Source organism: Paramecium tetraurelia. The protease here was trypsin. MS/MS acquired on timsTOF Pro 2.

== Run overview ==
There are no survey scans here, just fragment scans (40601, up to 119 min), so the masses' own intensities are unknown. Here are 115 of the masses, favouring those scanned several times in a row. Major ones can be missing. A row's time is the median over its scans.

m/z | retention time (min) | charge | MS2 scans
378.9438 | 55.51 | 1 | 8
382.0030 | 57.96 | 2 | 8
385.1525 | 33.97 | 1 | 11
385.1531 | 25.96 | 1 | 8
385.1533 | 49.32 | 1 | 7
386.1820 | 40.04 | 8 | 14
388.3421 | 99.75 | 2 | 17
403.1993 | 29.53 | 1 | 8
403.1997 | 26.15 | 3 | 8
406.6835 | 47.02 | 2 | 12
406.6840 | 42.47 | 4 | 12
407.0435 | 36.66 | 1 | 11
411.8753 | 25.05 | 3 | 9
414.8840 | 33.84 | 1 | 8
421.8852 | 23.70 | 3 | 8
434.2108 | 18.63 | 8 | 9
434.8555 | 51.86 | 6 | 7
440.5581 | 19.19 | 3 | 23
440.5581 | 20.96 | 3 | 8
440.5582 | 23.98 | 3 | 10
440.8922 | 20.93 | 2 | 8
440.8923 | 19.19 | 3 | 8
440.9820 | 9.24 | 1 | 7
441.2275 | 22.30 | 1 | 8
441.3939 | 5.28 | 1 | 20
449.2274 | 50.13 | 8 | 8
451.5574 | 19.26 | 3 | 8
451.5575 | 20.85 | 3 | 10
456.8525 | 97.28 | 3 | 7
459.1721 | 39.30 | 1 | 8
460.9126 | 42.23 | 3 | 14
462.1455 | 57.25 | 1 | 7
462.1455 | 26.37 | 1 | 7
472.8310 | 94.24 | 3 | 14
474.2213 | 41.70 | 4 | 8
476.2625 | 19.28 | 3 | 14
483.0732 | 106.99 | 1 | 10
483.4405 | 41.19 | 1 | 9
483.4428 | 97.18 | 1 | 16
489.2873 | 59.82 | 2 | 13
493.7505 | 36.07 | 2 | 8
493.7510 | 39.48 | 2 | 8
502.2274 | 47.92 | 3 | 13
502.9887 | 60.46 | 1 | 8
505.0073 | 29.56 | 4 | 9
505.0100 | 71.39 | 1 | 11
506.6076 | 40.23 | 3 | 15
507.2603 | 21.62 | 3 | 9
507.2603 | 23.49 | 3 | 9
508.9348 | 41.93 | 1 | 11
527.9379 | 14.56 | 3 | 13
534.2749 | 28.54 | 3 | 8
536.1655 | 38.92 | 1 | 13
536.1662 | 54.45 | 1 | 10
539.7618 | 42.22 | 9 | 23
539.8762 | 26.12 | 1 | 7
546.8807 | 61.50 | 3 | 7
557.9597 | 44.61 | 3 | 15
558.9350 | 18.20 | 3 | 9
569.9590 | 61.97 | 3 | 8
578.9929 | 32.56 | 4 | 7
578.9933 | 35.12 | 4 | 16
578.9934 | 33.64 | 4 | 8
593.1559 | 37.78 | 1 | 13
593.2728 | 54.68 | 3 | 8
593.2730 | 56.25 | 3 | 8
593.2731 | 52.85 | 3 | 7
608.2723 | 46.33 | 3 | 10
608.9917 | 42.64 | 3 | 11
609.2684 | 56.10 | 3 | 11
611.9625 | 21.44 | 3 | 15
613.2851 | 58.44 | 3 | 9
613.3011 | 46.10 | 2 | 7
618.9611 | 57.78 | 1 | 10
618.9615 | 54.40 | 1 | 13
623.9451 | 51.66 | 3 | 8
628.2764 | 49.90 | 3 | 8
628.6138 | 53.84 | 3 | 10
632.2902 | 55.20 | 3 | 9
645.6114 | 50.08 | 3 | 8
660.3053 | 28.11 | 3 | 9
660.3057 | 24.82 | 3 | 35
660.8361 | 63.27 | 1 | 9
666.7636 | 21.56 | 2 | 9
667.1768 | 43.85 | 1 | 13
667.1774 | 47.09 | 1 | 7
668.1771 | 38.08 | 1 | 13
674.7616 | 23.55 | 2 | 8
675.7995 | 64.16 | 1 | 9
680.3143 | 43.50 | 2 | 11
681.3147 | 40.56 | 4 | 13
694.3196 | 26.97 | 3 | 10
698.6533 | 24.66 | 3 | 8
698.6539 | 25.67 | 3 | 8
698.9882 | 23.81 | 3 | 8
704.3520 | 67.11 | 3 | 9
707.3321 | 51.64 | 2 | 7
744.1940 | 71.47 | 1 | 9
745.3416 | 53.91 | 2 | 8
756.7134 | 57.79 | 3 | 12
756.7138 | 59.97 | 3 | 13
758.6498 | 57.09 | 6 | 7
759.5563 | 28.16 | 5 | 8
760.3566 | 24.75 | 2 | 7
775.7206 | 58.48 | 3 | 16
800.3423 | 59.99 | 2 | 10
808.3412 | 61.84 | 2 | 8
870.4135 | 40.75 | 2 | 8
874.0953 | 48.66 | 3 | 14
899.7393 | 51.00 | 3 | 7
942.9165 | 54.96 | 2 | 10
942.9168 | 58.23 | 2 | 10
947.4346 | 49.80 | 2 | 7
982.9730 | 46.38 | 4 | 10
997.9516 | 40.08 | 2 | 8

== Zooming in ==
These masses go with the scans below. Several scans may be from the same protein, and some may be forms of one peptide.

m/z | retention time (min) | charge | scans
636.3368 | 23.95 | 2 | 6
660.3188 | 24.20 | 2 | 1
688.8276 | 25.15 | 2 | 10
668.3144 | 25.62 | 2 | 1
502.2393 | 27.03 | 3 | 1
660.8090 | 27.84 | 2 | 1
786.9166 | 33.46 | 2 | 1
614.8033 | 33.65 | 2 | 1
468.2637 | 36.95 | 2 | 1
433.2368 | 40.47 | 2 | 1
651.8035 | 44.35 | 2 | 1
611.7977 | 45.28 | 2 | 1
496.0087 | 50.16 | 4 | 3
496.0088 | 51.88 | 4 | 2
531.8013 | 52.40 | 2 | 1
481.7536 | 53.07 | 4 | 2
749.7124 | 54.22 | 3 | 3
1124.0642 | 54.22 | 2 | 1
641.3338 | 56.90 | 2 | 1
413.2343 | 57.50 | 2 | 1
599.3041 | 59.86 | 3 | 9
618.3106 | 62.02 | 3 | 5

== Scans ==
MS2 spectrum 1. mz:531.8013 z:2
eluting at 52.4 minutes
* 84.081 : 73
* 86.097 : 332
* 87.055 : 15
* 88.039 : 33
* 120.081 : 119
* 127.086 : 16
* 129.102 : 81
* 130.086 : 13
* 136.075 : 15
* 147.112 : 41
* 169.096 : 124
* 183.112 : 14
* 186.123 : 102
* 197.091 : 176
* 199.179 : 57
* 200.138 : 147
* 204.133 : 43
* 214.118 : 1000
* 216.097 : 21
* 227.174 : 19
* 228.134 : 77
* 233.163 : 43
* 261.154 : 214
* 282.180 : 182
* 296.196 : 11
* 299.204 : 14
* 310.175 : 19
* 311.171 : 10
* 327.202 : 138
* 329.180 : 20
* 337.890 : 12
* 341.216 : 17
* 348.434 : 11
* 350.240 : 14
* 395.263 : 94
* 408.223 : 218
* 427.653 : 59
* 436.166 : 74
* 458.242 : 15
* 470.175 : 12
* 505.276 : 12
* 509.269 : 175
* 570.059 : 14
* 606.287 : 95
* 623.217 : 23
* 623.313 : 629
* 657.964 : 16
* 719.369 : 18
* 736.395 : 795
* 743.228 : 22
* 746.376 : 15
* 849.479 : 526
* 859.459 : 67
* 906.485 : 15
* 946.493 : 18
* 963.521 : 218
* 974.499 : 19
Sequence: VNILNTFGGK (firm)
Peak assignments:
147.112,y1
204.133,y2
261.154,y3
408.223,y4
509.269,y5
623.313,y6
736.395,y7
849.479,y8
963.521,y9
214.118,b2
327.202,b3
859.459,b8
129.102,y1-H2O
130.086,y1-NH3
606.287,y6-NH3
719.369,y7-NH3
946.493,y9-NH3
197.091,b2-NH3
310.175,b3-NH3
186.123,a2
299.204,a3
199.179,internal-IL-CO
200.138,internal-NI-CO
216.097,internal-NT
227.174,internal-IL
228.134,internal-NI
311.171,internal-LNT-H2O
329.180,internal-LNT
341.216,internal-NIL
84.081,Imm-K-NH3
86.097,Imm-L/I
87.055,Imm-N
120.081,Imm-F

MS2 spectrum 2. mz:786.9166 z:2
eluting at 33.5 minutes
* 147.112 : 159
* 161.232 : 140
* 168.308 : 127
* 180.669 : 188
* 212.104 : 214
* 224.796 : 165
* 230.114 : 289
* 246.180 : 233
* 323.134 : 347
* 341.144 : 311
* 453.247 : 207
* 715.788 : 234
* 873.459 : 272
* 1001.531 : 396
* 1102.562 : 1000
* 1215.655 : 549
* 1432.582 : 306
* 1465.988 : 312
Sequence: QTQLTQEQIQEVK (firm)
Peak assignments:
147.112,y1
246.180,y2
873.459,y7
1001.531,y8
1102.562,y9
1215.655,y10
230.114,b2
212.104,b2-H2O
341.144,b3-NH3
453.247,b4-H2O

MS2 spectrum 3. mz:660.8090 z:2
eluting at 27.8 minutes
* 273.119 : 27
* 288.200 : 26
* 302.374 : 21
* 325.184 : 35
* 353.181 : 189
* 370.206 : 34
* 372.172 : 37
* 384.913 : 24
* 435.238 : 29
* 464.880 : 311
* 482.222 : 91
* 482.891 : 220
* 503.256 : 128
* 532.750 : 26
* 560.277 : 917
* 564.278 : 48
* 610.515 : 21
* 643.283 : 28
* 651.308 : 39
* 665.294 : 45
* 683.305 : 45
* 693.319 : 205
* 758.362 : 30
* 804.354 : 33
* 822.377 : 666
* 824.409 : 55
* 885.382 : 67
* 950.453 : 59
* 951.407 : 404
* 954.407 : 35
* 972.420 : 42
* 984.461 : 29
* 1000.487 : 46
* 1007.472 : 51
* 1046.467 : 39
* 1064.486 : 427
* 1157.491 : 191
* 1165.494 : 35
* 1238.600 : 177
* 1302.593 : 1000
Sequence: QQLEEEQ(+0.98)M(+15.99)LR (firm)
Peak assignments:
288.200,y2
435.238,y3
564.278,y4
693.319,y5
822.377,y6
951.407,y7
1064.486,y8
532.750,y8²⁺
370.206,b3
758.362,y6-CH4SO
804.354,y6-H2O
1000.487,y8-CH4SO
1046.467,y8-H2O
353.181,b3-NH3
482.222,b4-NH3
372.172,internal-LEE

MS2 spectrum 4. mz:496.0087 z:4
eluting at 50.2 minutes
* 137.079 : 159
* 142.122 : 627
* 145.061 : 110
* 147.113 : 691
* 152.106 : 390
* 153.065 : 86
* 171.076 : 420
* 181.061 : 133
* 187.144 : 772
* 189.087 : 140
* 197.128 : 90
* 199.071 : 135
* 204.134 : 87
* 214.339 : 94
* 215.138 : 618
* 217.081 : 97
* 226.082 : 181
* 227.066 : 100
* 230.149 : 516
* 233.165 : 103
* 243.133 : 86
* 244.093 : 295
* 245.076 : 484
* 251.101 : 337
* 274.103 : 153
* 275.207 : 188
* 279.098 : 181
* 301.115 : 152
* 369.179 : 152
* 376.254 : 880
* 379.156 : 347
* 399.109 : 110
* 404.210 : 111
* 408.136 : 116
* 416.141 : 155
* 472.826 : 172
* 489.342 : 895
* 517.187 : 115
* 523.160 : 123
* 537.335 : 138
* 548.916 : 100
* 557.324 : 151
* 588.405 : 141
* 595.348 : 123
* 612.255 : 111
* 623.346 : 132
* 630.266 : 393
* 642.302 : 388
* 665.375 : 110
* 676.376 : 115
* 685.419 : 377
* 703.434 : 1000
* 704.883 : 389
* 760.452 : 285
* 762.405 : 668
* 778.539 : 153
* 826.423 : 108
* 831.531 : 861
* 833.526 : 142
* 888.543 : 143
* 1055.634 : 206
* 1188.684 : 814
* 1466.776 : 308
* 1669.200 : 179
Sequence: LTDQD(+57.02)YDEIKDVLTKK (tentative) / LTD(+57.02)QDYDEIKDVLTKK (speculative) / LTDQDYD(+57.02)EIKDVLTKK (speculative)
The peaks do not settle the modification site.
Peak assignments, assuming the first:
147.113,y1
275.207,y2
376.254,y3
489.342,y4
588.405,y5
703.434,y6
831.531,y7
537.335,y9²⁺
1188.684,y10
676.376,y11²⁺
762.405,y12²⁺
826.423,y13²⁺
215.138,b2
630.266,b5
685.419,y6-H2O
1055.634,y9-H2O
197.128,b2-H2O
612.255,b5-H2O
187.144,a2
189.087,internal-TD-CO
199.071,internal-TD-H2O
217.081,internal-TD
227.066,internal-DE-H2O
230.149,internal-TK
243.133,internal-EI
244.093,internal-DQ
245.076,internal-DE
251.101,internal-YD-CO
279.098,internal-YD
301.115,internal-QD(+57.02)
408.136,internal-YDE
416.141,internal-DQD(+57.02)
517.187,internal-TDQD(+57.02)

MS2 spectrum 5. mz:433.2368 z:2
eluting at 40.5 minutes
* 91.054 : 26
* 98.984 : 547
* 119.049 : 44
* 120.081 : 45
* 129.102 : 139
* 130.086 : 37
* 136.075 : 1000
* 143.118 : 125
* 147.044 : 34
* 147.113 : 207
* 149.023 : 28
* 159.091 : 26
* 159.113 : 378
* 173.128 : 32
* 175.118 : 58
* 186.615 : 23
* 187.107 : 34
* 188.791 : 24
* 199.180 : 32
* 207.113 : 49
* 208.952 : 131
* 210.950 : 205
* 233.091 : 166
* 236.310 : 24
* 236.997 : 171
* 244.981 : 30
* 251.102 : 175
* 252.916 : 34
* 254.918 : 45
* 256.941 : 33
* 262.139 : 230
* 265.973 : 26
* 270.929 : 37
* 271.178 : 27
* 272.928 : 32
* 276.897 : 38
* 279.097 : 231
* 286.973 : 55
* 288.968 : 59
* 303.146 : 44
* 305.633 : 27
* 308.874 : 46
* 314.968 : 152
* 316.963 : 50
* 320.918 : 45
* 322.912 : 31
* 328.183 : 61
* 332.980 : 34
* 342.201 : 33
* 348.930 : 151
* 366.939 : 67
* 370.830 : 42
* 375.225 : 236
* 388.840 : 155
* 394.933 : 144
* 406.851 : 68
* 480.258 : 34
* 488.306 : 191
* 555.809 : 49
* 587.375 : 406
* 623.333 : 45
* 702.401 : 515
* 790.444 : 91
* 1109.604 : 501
Sequence: YDVLLDK (firm)
Peak assignments:
147.113,y1
262.139,y2
375.225,y3
488.306,y4
587.375,y5
702.401,y6
279.097,b2
129.102,y1-H2O
130.086,y1-NH3
251.102,a2
328.183,internal-DVL
342.201,internal-LLD
136.075,Imm-Y

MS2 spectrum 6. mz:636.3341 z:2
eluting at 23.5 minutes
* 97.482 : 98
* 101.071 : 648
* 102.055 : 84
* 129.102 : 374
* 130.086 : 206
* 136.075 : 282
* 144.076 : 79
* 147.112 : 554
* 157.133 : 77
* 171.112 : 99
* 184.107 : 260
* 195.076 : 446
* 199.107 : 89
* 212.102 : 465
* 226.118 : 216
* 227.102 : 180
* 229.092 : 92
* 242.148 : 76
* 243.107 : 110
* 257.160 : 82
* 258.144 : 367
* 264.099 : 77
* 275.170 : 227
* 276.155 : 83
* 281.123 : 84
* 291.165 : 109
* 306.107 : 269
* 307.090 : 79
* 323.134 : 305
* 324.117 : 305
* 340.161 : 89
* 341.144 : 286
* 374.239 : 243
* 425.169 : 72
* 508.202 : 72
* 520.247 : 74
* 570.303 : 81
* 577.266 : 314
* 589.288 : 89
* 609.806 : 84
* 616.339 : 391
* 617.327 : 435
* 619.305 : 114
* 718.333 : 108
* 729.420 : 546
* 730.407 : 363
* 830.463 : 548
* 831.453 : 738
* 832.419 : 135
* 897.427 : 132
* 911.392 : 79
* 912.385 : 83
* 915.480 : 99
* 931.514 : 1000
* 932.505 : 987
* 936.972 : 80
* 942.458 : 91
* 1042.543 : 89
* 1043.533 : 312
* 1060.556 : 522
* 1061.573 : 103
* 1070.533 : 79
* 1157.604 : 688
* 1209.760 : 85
Sequence: NPQ(+0.98)TTLNQVQK (tentative) / NPQTTLN(+0.98)QVQK (speculative) / NPQTTLNQ(+0.98)VQK (speculative)
The peaks do not settle the modification site.
Peak assignments, assuming the first:
147.112,y1
275.170,y2
374.239,y3
616.339,y5
729.420,y6
830.463,y7
931.514,y8
1060.556,y9
1157.604,y10
212.102,b2
341.144,b3
129.102,y1-H2O
130.086,y1-NH3
257.160,y2-H2O
258.144,y2-NH3
1042.543,y9-H2O
1043.533,y9-NH3
570.303,y10-H2O²⁺
195.076,b2-NH3
323.134,b3-H2O
324.117,b3-NH3
425.169,b4-NH3
184.107,a2
199.107,internal-PQ(+0.98)-CO
227.102,internal-PQ(+0.98)
243.107,internal-NQ
101.071,Imm-Q

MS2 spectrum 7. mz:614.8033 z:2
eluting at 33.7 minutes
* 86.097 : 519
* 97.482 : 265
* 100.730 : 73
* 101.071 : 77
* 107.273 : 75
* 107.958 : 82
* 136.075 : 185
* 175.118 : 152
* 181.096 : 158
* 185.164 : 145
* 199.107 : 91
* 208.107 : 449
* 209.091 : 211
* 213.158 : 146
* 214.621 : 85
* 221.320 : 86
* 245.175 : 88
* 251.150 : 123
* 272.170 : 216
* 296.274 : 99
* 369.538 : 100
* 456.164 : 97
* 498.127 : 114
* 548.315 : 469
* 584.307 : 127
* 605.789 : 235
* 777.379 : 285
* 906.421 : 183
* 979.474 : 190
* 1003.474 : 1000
Sequence: QPPENDYIPR (good)
Peak assignments:
175.118,y1
272.170,y2
548.315,y4
777.379,y6
906.421,y7
1003.474,y8
208.107,b2-H2O
209.091,b2-NH3
101.071,a1
605.789,parent-H2O²⁺
86.097,Imm-L/I
136.075,Imm-Y

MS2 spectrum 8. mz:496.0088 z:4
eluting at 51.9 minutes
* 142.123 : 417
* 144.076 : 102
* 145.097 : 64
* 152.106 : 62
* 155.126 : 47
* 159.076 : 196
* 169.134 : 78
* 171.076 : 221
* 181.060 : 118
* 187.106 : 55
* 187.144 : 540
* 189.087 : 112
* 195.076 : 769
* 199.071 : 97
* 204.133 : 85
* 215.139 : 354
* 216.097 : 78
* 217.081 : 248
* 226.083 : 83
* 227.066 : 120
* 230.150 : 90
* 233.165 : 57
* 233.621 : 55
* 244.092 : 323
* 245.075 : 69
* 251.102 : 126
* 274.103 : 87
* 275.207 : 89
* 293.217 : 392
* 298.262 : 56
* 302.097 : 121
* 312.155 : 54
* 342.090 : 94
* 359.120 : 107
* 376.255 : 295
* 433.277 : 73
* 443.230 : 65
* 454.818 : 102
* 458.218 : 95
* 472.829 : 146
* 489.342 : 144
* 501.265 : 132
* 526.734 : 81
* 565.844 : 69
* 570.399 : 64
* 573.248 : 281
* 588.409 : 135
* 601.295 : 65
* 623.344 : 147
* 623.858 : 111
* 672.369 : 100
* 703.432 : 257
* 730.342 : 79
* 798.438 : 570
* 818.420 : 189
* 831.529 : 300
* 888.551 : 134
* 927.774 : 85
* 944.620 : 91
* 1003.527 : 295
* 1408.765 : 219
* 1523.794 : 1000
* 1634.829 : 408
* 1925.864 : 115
Sequence: LTDQDYDE(+57.02)IKDVLTKK (fair) / LTDQDYD(+57.02)EIKDVLTKK (speculative)
The peaks do not settle the modification site.
Peak assignments, assuming the first:
275.207,y2
376.255,y3
489.342,y4
588.409,y5
703.432,y6
831.529,y7
944.620,y8
565.844,y9²⁺
1408.765,y11
1523.794,y12
215.139,b2
458.218,b4
573.248,b5
570.399,y5-H2O
1634.829,y13-NH3
312.155,b3-H2O
187.144,a2
359.120,internal-DQD

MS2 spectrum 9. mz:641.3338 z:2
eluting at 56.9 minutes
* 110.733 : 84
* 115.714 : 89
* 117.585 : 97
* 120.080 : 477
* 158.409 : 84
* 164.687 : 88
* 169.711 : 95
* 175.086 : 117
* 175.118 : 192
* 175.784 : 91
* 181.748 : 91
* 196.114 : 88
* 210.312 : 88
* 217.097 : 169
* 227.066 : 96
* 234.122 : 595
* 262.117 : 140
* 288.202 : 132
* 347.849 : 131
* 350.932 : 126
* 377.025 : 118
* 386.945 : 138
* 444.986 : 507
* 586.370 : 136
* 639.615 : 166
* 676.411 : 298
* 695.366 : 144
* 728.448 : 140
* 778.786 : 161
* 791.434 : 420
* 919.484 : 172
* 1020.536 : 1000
Sequence: NFTQDQFILR (firm)
Peak assignments:
175.118,y1
288.202,y2
676.411,y5
791.434,y6
919.484,y7
1020.536,y8
262.117,b2
234.122,a2
120.080,Imm-F

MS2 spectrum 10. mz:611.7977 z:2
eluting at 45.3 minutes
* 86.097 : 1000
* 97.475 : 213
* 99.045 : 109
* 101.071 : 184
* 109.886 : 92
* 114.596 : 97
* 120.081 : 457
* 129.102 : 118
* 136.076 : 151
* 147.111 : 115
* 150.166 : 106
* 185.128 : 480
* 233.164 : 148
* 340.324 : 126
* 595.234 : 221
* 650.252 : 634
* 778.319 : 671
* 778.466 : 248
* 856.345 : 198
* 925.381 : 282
Sequence: LALFQGEC(+57.02)ER (good)
Peak assignments:
650.252,y5
778.319,y6
925.381,y7
185.128,b2
86.097,Imm-L/I
101.071,Imm-Q
120.081,Imm-F

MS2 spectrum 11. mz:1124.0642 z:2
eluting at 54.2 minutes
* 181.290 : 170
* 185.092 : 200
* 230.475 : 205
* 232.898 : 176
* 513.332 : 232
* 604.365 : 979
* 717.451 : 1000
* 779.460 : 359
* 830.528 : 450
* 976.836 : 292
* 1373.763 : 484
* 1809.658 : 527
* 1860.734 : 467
Sequence: NNTTTNNNTNNDVIISGSILK (tentative)
Peak assignments:
604.365,y6
717.451,y7
830.528,y8
1373.763,y13

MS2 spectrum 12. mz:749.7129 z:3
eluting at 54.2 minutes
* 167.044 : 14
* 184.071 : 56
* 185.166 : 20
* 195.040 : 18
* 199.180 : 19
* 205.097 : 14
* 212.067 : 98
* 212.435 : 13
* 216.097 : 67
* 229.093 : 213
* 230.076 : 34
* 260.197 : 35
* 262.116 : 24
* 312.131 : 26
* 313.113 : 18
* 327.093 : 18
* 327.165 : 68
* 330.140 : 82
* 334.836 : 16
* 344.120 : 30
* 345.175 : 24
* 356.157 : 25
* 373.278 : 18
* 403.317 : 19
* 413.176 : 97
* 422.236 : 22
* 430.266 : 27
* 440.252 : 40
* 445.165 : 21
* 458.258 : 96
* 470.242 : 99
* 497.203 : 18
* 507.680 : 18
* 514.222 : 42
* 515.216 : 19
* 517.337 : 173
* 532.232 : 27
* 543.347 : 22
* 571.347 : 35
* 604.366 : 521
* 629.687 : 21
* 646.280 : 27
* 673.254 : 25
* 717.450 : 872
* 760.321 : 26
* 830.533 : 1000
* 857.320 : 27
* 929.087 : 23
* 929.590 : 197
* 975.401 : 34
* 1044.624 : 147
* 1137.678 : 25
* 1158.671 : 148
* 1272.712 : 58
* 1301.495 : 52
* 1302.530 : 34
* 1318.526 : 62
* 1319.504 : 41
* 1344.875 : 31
Sequence: NNTTTNNNTNNDVIISGSILK (firm)
Peak assignments:
260.197,y2
373.278,y3
517.337,y5
604.366,y6
717.450,y7
830.533,y8
1044.624,y10
1158.671,y11
1272.712,y12
229.093,b2
330.140,b3
532.232,b5
646.280,b6
760.321,b7
975.401,b9
1318.526,b12
212.067,b2-NH3
312.131,b3-H2O
313.113,b3-NH3
413.176,b4-H2O
514.222,b5-H2O
1301.495,b12-NH3
216.097,internal-NT
230.076,internal-ND
344.120,internal-NND
345.175,internal-ISGS
445.165,internal-TNND

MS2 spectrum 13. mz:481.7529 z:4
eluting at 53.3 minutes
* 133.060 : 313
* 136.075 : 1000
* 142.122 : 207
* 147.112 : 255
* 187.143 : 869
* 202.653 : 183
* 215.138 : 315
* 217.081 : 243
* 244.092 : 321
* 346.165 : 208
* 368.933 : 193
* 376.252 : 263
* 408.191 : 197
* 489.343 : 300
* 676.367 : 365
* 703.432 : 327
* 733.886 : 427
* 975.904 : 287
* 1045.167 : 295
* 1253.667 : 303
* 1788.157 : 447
Sequence: LTDQDYDEIKDVLTKK (good)
Peak assignments:
147.112,y1
376.252,y3
489.343,y4
703.432,y6
676.367,y11²⁺
733.886,y12²⁺
215.138,b2
187.143,a2
217.081,internal-TD
244.092,internal-DQ
136.075,Imm-Y

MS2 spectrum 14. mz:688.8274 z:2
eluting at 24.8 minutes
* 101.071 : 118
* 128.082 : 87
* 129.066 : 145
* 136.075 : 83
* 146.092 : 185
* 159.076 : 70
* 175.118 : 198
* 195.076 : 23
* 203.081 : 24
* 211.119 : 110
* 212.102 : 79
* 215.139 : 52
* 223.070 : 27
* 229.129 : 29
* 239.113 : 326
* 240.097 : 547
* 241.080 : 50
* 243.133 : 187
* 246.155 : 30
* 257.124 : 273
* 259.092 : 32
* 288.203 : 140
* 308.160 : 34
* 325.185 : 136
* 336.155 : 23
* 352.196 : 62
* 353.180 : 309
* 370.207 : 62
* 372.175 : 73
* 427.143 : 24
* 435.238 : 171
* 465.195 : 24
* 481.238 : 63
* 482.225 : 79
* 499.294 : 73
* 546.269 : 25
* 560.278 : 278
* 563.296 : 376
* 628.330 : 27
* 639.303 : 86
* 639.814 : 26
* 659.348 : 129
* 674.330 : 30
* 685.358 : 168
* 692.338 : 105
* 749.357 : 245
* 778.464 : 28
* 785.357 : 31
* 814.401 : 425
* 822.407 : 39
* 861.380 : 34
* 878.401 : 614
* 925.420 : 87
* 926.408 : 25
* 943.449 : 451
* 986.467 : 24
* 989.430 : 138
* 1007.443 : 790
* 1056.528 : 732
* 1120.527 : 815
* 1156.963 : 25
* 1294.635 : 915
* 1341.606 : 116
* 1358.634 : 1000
Compared with scan 3, this peptide measures about 56.04 Da heavier. The peaks in common include that scan's b3, y2 and y3. Shifted by that mass: scan 3's y6 to 878.401, y7 to 1007.443, y8 to 1120.527.
Sequence: QQLEE(+57.02)EQM(+15.99)LR (tentative) / QQLEEE(+57.02)QM(+15.99)LR (speculative)
The peaks do not settle the modification site.
Peak assignments, assuming the first:
175.118,y1
288.203,y2
435.238,y3
563.296,y4
692.338,y5
878.401,y6
1007.443,y7
1120.527,y8
257.124,b2
370.207,b3
499.294,y4-CH4SO
546.269,y4-NH3
674.330,y5-H2O
814.401,y6-CH4SO
861.380,y6-NH3
943.449,y7-CH4SO
989.430,y7-H2O
1056.528,y8-CH4SO
239.113,b2-H2O
240.097,b2-NH3
352.196,b3-H2O
353.180,b3-NH3
481.238,b4-H2O
482.225,b4-NH3
101.071,a1
229.129,a2
215.139,internal-LE-CO
243.133,internal-LE

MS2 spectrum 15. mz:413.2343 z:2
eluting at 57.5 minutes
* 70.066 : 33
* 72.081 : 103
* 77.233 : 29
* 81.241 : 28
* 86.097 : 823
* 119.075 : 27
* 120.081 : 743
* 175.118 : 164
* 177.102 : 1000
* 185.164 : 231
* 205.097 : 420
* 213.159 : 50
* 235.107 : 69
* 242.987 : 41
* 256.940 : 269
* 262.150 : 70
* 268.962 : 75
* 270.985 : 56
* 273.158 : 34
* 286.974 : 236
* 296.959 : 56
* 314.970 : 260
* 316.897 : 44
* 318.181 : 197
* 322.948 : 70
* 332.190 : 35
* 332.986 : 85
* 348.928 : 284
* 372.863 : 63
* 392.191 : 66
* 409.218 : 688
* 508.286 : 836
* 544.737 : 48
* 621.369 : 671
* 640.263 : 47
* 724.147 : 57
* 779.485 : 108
Sequence: GFLVFSR (firm)
Peak assignments:
175.118,y1
262.150,y2
409.218,y3
508.286,y4
621.369,y5
205.097,b2
318.181,b3
392.191,y3-NH3
177.102,a2
185.164,internal-LV-CO
213.159,internal-LV
235.107,internal-FS
72.081,Imm-V
86.097,Imm-L/I
120.081,Imm-F

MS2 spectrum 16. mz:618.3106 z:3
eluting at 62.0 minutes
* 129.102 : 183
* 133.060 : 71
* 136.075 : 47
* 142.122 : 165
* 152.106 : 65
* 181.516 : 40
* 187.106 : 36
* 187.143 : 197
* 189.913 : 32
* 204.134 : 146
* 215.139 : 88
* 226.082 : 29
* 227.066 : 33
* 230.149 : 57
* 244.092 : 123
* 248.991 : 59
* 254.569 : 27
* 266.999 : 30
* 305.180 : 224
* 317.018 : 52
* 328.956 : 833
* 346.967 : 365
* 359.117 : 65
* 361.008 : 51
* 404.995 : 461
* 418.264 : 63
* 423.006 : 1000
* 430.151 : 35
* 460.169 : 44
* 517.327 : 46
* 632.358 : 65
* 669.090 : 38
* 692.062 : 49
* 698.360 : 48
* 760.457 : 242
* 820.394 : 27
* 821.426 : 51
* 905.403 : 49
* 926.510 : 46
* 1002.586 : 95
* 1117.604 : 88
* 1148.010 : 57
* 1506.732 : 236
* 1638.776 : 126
Sequence: no peptide assigned

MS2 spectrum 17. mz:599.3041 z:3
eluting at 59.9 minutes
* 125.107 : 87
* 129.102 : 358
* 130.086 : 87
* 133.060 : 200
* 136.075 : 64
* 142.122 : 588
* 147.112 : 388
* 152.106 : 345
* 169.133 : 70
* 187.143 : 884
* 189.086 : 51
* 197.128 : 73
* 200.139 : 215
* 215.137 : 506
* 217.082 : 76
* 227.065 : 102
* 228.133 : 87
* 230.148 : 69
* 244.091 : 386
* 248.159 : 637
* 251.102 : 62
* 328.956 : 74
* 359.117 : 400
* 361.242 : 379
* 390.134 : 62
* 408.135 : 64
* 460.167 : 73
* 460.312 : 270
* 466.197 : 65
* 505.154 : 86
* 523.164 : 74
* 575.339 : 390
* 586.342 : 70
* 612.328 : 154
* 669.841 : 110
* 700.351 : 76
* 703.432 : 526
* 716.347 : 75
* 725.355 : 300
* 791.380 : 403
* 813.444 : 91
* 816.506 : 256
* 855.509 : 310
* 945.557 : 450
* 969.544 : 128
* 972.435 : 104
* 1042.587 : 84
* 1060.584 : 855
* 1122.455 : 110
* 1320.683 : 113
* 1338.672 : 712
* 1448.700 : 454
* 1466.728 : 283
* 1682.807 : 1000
Against scan 13, this peptide measures about 128.09 Da lighter. Recurring here: scan 13's b2 and y1. Moved by the same mass, divided by the ion's charge: scan 13's y3 to 248.159 (y2 here), y4 to 361.242 (y3 here), y6 to 575.339 (y5 here), y11²⁺ to 612.328 (y10²⁺ here), y12²⁺ to 669.841 (y11²⁺ here).
Sequence: LTDQDYDEIKDVLTK (firm)
Peak assignments:
147.112,y1
248.159,y2
361.242,y3
460.312,y4
575.339,y5
703.432,y6
816.506,y7
945.557,y8
1060.584,y9
612.328,y10²⁺
1338.672,y11
669.841,y11²⁺
1466.728,y12
791.380,y13²⁺
1682.807,y14
215.137,b2
129.102,y1-H2O
130.086,y1-NH3
230.148,y2-H2O
725.355,y12-NH3²⁺
197.128,b2-H2O
187.143,a2
189.086,internal-TD-CO
217.082,internal-TD
244.091,internal-DQ
359.117,internal-DQD
408.135,internal-YDE
460.167,internal-TDQD
523.164,internal-DYDE
136.075,Imm-Y

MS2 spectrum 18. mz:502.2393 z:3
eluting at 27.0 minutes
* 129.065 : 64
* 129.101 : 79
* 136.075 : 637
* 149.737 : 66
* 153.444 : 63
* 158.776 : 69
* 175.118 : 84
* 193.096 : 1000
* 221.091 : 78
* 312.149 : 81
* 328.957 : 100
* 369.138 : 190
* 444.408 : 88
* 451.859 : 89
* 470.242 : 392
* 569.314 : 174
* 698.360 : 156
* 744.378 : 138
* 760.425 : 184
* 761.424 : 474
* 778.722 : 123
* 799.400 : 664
Sequence: GYEEQVTEVGTHR (firm)
Peak assignments:
175.118,y1
470.242,y4
569.314,y5
698.360,y6
799.400,y7
221.091,b2
193.096,a2
136.075,Imm-Y

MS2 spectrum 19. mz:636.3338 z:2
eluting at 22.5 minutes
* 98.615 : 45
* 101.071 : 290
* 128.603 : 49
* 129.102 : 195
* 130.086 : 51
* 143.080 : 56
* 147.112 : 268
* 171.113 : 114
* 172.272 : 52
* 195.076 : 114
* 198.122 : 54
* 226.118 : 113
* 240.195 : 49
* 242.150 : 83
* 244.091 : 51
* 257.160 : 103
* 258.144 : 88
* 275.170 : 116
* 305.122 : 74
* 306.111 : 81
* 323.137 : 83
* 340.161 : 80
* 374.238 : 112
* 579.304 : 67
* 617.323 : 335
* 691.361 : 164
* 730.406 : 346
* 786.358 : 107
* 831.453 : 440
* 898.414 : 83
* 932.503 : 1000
Sequence: NPQTTLN(+0.98)QVQK (tentative) / NPQTTLNQ(+0.98)VQK (tentative)
The peaks do not settle the modification site.
Peak assignments, assuming the first:
147.112,y1
275.170,y2
374.238,y3
617.323,y5
730.406,y6
831.453,y7
932.503,y8
579.304,y10²⁺
340.161,b3
898.414,b8
129.102,y1-H2O
130.086,y1-NH3
257.160,y2-H2O
258.144,y2-NH3
195.076,b2-NH3
323.137,b3-NH3
198.122,internal-PQ-CO
226.118,internal-PQ
244.091,internal-N(+0.98)Q
101.071,Imm-Q

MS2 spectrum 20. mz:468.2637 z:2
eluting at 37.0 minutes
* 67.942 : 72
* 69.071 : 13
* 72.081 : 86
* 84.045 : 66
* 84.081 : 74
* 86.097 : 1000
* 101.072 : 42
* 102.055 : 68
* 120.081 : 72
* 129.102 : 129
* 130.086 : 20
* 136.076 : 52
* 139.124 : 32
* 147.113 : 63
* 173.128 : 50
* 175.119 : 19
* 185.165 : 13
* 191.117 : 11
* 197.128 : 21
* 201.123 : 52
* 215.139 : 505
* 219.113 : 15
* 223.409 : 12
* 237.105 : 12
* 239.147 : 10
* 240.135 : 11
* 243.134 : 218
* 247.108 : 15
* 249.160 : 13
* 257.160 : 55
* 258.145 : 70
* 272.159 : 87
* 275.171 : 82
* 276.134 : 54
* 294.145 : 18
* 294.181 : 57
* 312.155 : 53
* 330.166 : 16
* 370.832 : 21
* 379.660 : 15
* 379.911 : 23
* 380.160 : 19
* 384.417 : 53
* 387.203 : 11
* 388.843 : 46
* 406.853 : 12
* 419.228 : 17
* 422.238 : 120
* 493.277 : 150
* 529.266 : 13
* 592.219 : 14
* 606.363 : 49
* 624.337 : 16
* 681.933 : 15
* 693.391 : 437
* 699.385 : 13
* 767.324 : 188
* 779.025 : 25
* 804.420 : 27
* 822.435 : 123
Sequence: LESLAFQK (firm)
Peak assignments:
147.113,y1
275.171,y2
422.238,y3
493.277,y4
606.363,y5
693.391,y6
822.435,y7
243.134,b2
330.166,b3
129.102,y1-H2O
130.086,y1-NH3
257.160,y2-H2O
258.145,y2-NH3
804.420,y7-H2O
312.155,b3-H2O
215.139,a2
173.128,internal-SL-CO
191.117,internal-AF-CO
201.123,internal-SL
219.113,internal-AF
272.159,internal-SLA
276.134,internal-FQ
419.228,internal-SLAF
84.045,Imm-E-H2O
84.081,Imm-K-NH3
86.097,Imm-L/I
101.072,Imm-Q
102.055,Imm-E
120.081,Imm-F

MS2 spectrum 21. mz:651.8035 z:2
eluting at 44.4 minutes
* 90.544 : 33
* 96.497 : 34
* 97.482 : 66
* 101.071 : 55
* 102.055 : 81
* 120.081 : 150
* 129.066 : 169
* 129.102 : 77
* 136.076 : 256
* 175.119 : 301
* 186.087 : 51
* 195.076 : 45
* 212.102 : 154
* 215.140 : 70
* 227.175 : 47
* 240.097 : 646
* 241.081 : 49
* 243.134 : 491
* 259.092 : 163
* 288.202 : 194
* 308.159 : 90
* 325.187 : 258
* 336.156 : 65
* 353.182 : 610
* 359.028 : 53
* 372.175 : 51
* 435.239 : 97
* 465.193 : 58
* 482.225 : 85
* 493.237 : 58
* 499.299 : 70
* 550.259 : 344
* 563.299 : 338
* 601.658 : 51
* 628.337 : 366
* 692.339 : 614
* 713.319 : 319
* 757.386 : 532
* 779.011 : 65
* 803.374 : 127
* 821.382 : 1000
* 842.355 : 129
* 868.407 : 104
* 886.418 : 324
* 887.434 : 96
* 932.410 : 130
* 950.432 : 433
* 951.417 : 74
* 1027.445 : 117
Sequence: (-17.03)-QQLEEEQM(+15.99)LR (firm)
Peak assignments:
175.119,y1
288.202,y2
435.239,y3
563.299,y4
692.339,y5
821.382,y6
950.432,y7
240.097,b2
353.182,b3
482.225,b4
499.299,y4-CH4SO
628.337,y5-CH4SO
757.386,y6-CH4SO
803.374,y6-H2O
932.410,y7-H2O
336.156,b3-NH3
465.193,b4-NH3
212.102,a2
325.187,a3
215.140,internal-LE-CO
241.081,internal-EE-H2O
243.134,internal-LE
259.092,internal-EE
372.175,internal-LEE
101.071,Imm-Q
102.055,Imm-E

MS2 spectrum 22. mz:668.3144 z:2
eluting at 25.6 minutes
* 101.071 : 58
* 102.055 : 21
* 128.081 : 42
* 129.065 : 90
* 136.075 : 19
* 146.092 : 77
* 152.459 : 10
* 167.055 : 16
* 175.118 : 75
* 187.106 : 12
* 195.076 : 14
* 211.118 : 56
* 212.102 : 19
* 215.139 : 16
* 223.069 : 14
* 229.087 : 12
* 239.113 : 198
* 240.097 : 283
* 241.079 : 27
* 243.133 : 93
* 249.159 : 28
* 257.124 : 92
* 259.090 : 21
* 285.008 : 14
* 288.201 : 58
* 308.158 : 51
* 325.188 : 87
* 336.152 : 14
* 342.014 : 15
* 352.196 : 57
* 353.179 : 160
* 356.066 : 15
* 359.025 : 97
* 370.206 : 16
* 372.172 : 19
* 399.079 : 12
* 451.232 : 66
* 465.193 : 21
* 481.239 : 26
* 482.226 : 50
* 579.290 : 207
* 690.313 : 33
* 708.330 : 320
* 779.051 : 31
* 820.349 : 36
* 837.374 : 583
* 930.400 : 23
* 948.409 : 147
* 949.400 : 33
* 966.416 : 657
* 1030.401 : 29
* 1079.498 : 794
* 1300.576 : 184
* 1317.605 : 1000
Against scan 3, the neutral mass is about 15.01 Da heavier. The peaks in common include scan 3's b3 and y2. Shifted by that mass: scan 3's y4 to 579.290, y5 to 708.330, y6 to 837.374, y7 to 966.416, y8 to 1079.498.
Sequence: QQLEEEQM(+31.99)LR (good)
Peak assignments:
175.118,y1
288.201,y2
451.232,y3
579.290,y4
708.330,y5
837.374,y6
966.416,y7
1079.498,y8
257.124,b2
370.206,b3
820.349,y6-NH3
948.409,y7-H2O
949.400,y7-NH3
239.113,b2-H2O
240.097,b2-NH3
352.196,b3-H2O
353.179,b3-NH3
481.239,b4-H2O
482.226,b4-NH3
1030.401,b8-H2O
101.071,a1
215.139,internal-LE-CO
241.079,internal-EE-H2O
243.133,internal-LE
259.090,internal-EE
372.172,internal-LEE
102.055,Imm-E

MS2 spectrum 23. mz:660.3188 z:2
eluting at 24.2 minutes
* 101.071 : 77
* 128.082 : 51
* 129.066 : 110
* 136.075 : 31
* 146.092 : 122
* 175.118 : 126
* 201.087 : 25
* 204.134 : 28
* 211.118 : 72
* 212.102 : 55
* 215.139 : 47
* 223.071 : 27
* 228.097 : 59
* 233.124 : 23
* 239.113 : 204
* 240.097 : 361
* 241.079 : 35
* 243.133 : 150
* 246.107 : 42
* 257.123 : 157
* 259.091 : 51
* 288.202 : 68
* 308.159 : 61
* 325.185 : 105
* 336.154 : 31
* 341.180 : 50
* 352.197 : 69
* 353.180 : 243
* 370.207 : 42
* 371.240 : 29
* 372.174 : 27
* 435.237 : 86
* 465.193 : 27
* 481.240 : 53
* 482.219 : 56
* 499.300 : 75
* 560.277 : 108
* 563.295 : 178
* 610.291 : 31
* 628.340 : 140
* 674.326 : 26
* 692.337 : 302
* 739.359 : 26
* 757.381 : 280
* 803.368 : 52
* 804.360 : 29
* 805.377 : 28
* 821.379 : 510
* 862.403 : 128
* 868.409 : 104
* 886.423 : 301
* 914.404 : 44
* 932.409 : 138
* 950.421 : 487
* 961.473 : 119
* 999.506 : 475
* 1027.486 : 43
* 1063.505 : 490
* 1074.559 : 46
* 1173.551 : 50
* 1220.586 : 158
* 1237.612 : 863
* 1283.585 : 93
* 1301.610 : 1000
Compared with scan 3, the neutral mass is about 0.98 Da lighter. The peaks in common include scan 3's b3, y2 and y3. Shifted by that mass: scan 3's y4 to 563.295, y5 to 692.337, y6 to 821.379, y7 to 950.421, y8 to 1063.505.
Sequence: QQLEEEQM(+15.99)LR (firm)
Peak assignments:
175.118,y1
288.202,y2
435.237,y3
563.295,y4
692.337,y5
821.379,y6
950.421,y7
1063.505,y8
257.123,b2
370.207,b3
371.240,y3-CH4SO
499.300,y4-CH4SO
628.340,y5-CH4SO
674.326,y5-H2O
757.381,y6-CH4SO
803.368,y6-H2O
804.360,y6-NH3
886.423,y7-CH4SO
932.409,y7-H2O
999.506,y8-CH4SO
1173.551,y9-H2O
239.113,b2-H2O
240.097,b2-NH3
352.197,b3-H2O
353.180,b3-NH3
481.240,b4-H2O
482.219,b4-NH3
101.071,a1
215.139,internal-LE-CO
241.079,internal-EE-H2O
243.133,internal-LE
259.091,internal-EE
372.174,internal-LEE

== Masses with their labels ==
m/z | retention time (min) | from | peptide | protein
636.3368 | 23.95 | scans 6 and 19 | NPQTTLN(+0.98)QVQK (site uncertain) | PiggyBac transposable element-derived protein domain-containing protein (A0D1N4)
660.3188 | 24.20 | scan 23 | QQLEEEQM(+15.99)LR | PiggyBac transposable element-derived protein domain-containing protein (A0D1N4)
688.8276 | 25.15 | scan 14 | QQLEE(+57.02)EQM(+15.99)LR (uncertain) | PiggyBac transposable element-derived protein domain-containing protein (A0D1N4), if the peptide is right
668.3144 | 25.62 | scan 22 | QQLEEEQM(+31.99)LR | PiggyBac transposable element-derived protein domain-containing protein (A0D1N4)
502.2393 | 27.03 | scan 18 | GYEEQVTEVGTHR | Cytochrome c domain-containing protein (A0DS10)
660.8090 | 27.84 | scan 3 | QQLEEEQ(+0.98)M(+15.99)LR | PiggyBac transposable element-derived protein domain-containing protein (A0D1N4)
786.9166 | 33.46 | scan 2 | QTQLTQEQIQEVK | a variant or close relative of PiggyBac transposable element-derived protein domain-containing protein (A0D1N4)
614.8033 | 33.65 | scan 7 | QPPENDYIPR | EF-hand domain-containing protein (A0BZ64)
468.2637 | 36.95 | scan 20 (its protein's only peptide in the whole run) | LESLAFQK | Nuclear transport factor 2 (A0DS96) (rests on one peptide)
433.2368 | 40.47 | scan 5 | YDVLLDK | Cytochrome c domain-containing protein (A0DS10)
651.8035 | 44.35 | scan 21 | (-17.03)-QQLEEEQM(+15.99)LR | PiggyBac transposable element-derived protein domain-containing protein (A0D1N4)
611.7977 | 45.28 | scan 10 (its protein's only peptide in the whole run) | LALFQGEC(+57.02)ER | Uncharacterized protein (A0D6I0) (rests on one peptide)
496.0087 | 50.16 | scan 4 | LTDQD(+57.02)YDEIKDVLTKK (only a guess) | PiggyBac transposable element-derived protein domain-containing protein (A0D1N4), if the peptide is right
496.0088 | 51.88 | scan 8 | LTDQDYDE(+57.02)IKDVLTKK (uncertain) | PiggyBac transposable element-derived protein domain-containing protein (A0D1N4), if the peptide is right
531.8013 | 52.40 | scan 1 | VNILNTFGGK | Ribosomal protein L23/L25 N-terminal domain-containing protein (A0E9R4)
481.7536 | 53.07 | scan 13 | LTDQDYDEIKDVLTKK | PiggyBac transposable element-derived protein domain-containing protein (A0D1N4)
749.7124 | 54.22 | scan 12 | NNTTTNNNTNNDVIISGSILK | PiggyBac transposable element-derived protein domain-containing protein (A0D1N4)
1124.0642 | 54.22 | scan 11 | NNTTTNNNTNNDVIISGSILK (uncertain) | PiggyBac transposable element-derived protein domain-containing protein (A0D1N4), if the peptide is right
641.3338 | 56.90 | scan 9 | NFTQDQFILR | EF-hand domain-containing protein (A0BZ64)
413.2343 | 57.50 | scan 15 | GFLVFSR | Cytochrome c domain-containing protein (A0DS10)
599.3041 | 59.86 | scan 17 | LTDQDYDEIKDVLTK | PiggyBac transposable element-derived protein domain-containing protein (A0D1N4)
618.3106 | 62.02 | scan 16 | not assigned | -

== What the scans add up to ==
- Scans 2, 3, 6, 12, 13, 17, 19, 21, 22 and 23: 6 peptides of PiggyBac transposable element-derived protein domain-containing protein (GSPATT00012475001, A0D1N4) or of its close relatives. Scans 4, 8, 11 and 14 may belong here too.
- Scans 5, 15 and 18: 3 peptides of Cytochrome c domain-containing protein (GSPATT00019531001, A0DS10). These scans cover residues 37-49, 71-77 and 90-96 of its 317 residues.
- Scans 7 and 9: 2 peptides of EF-hand domain-containing protein (GSPATT00033684001, A0BZ64). These scans cover residues 73-82 and 418-427 of its 616 residues.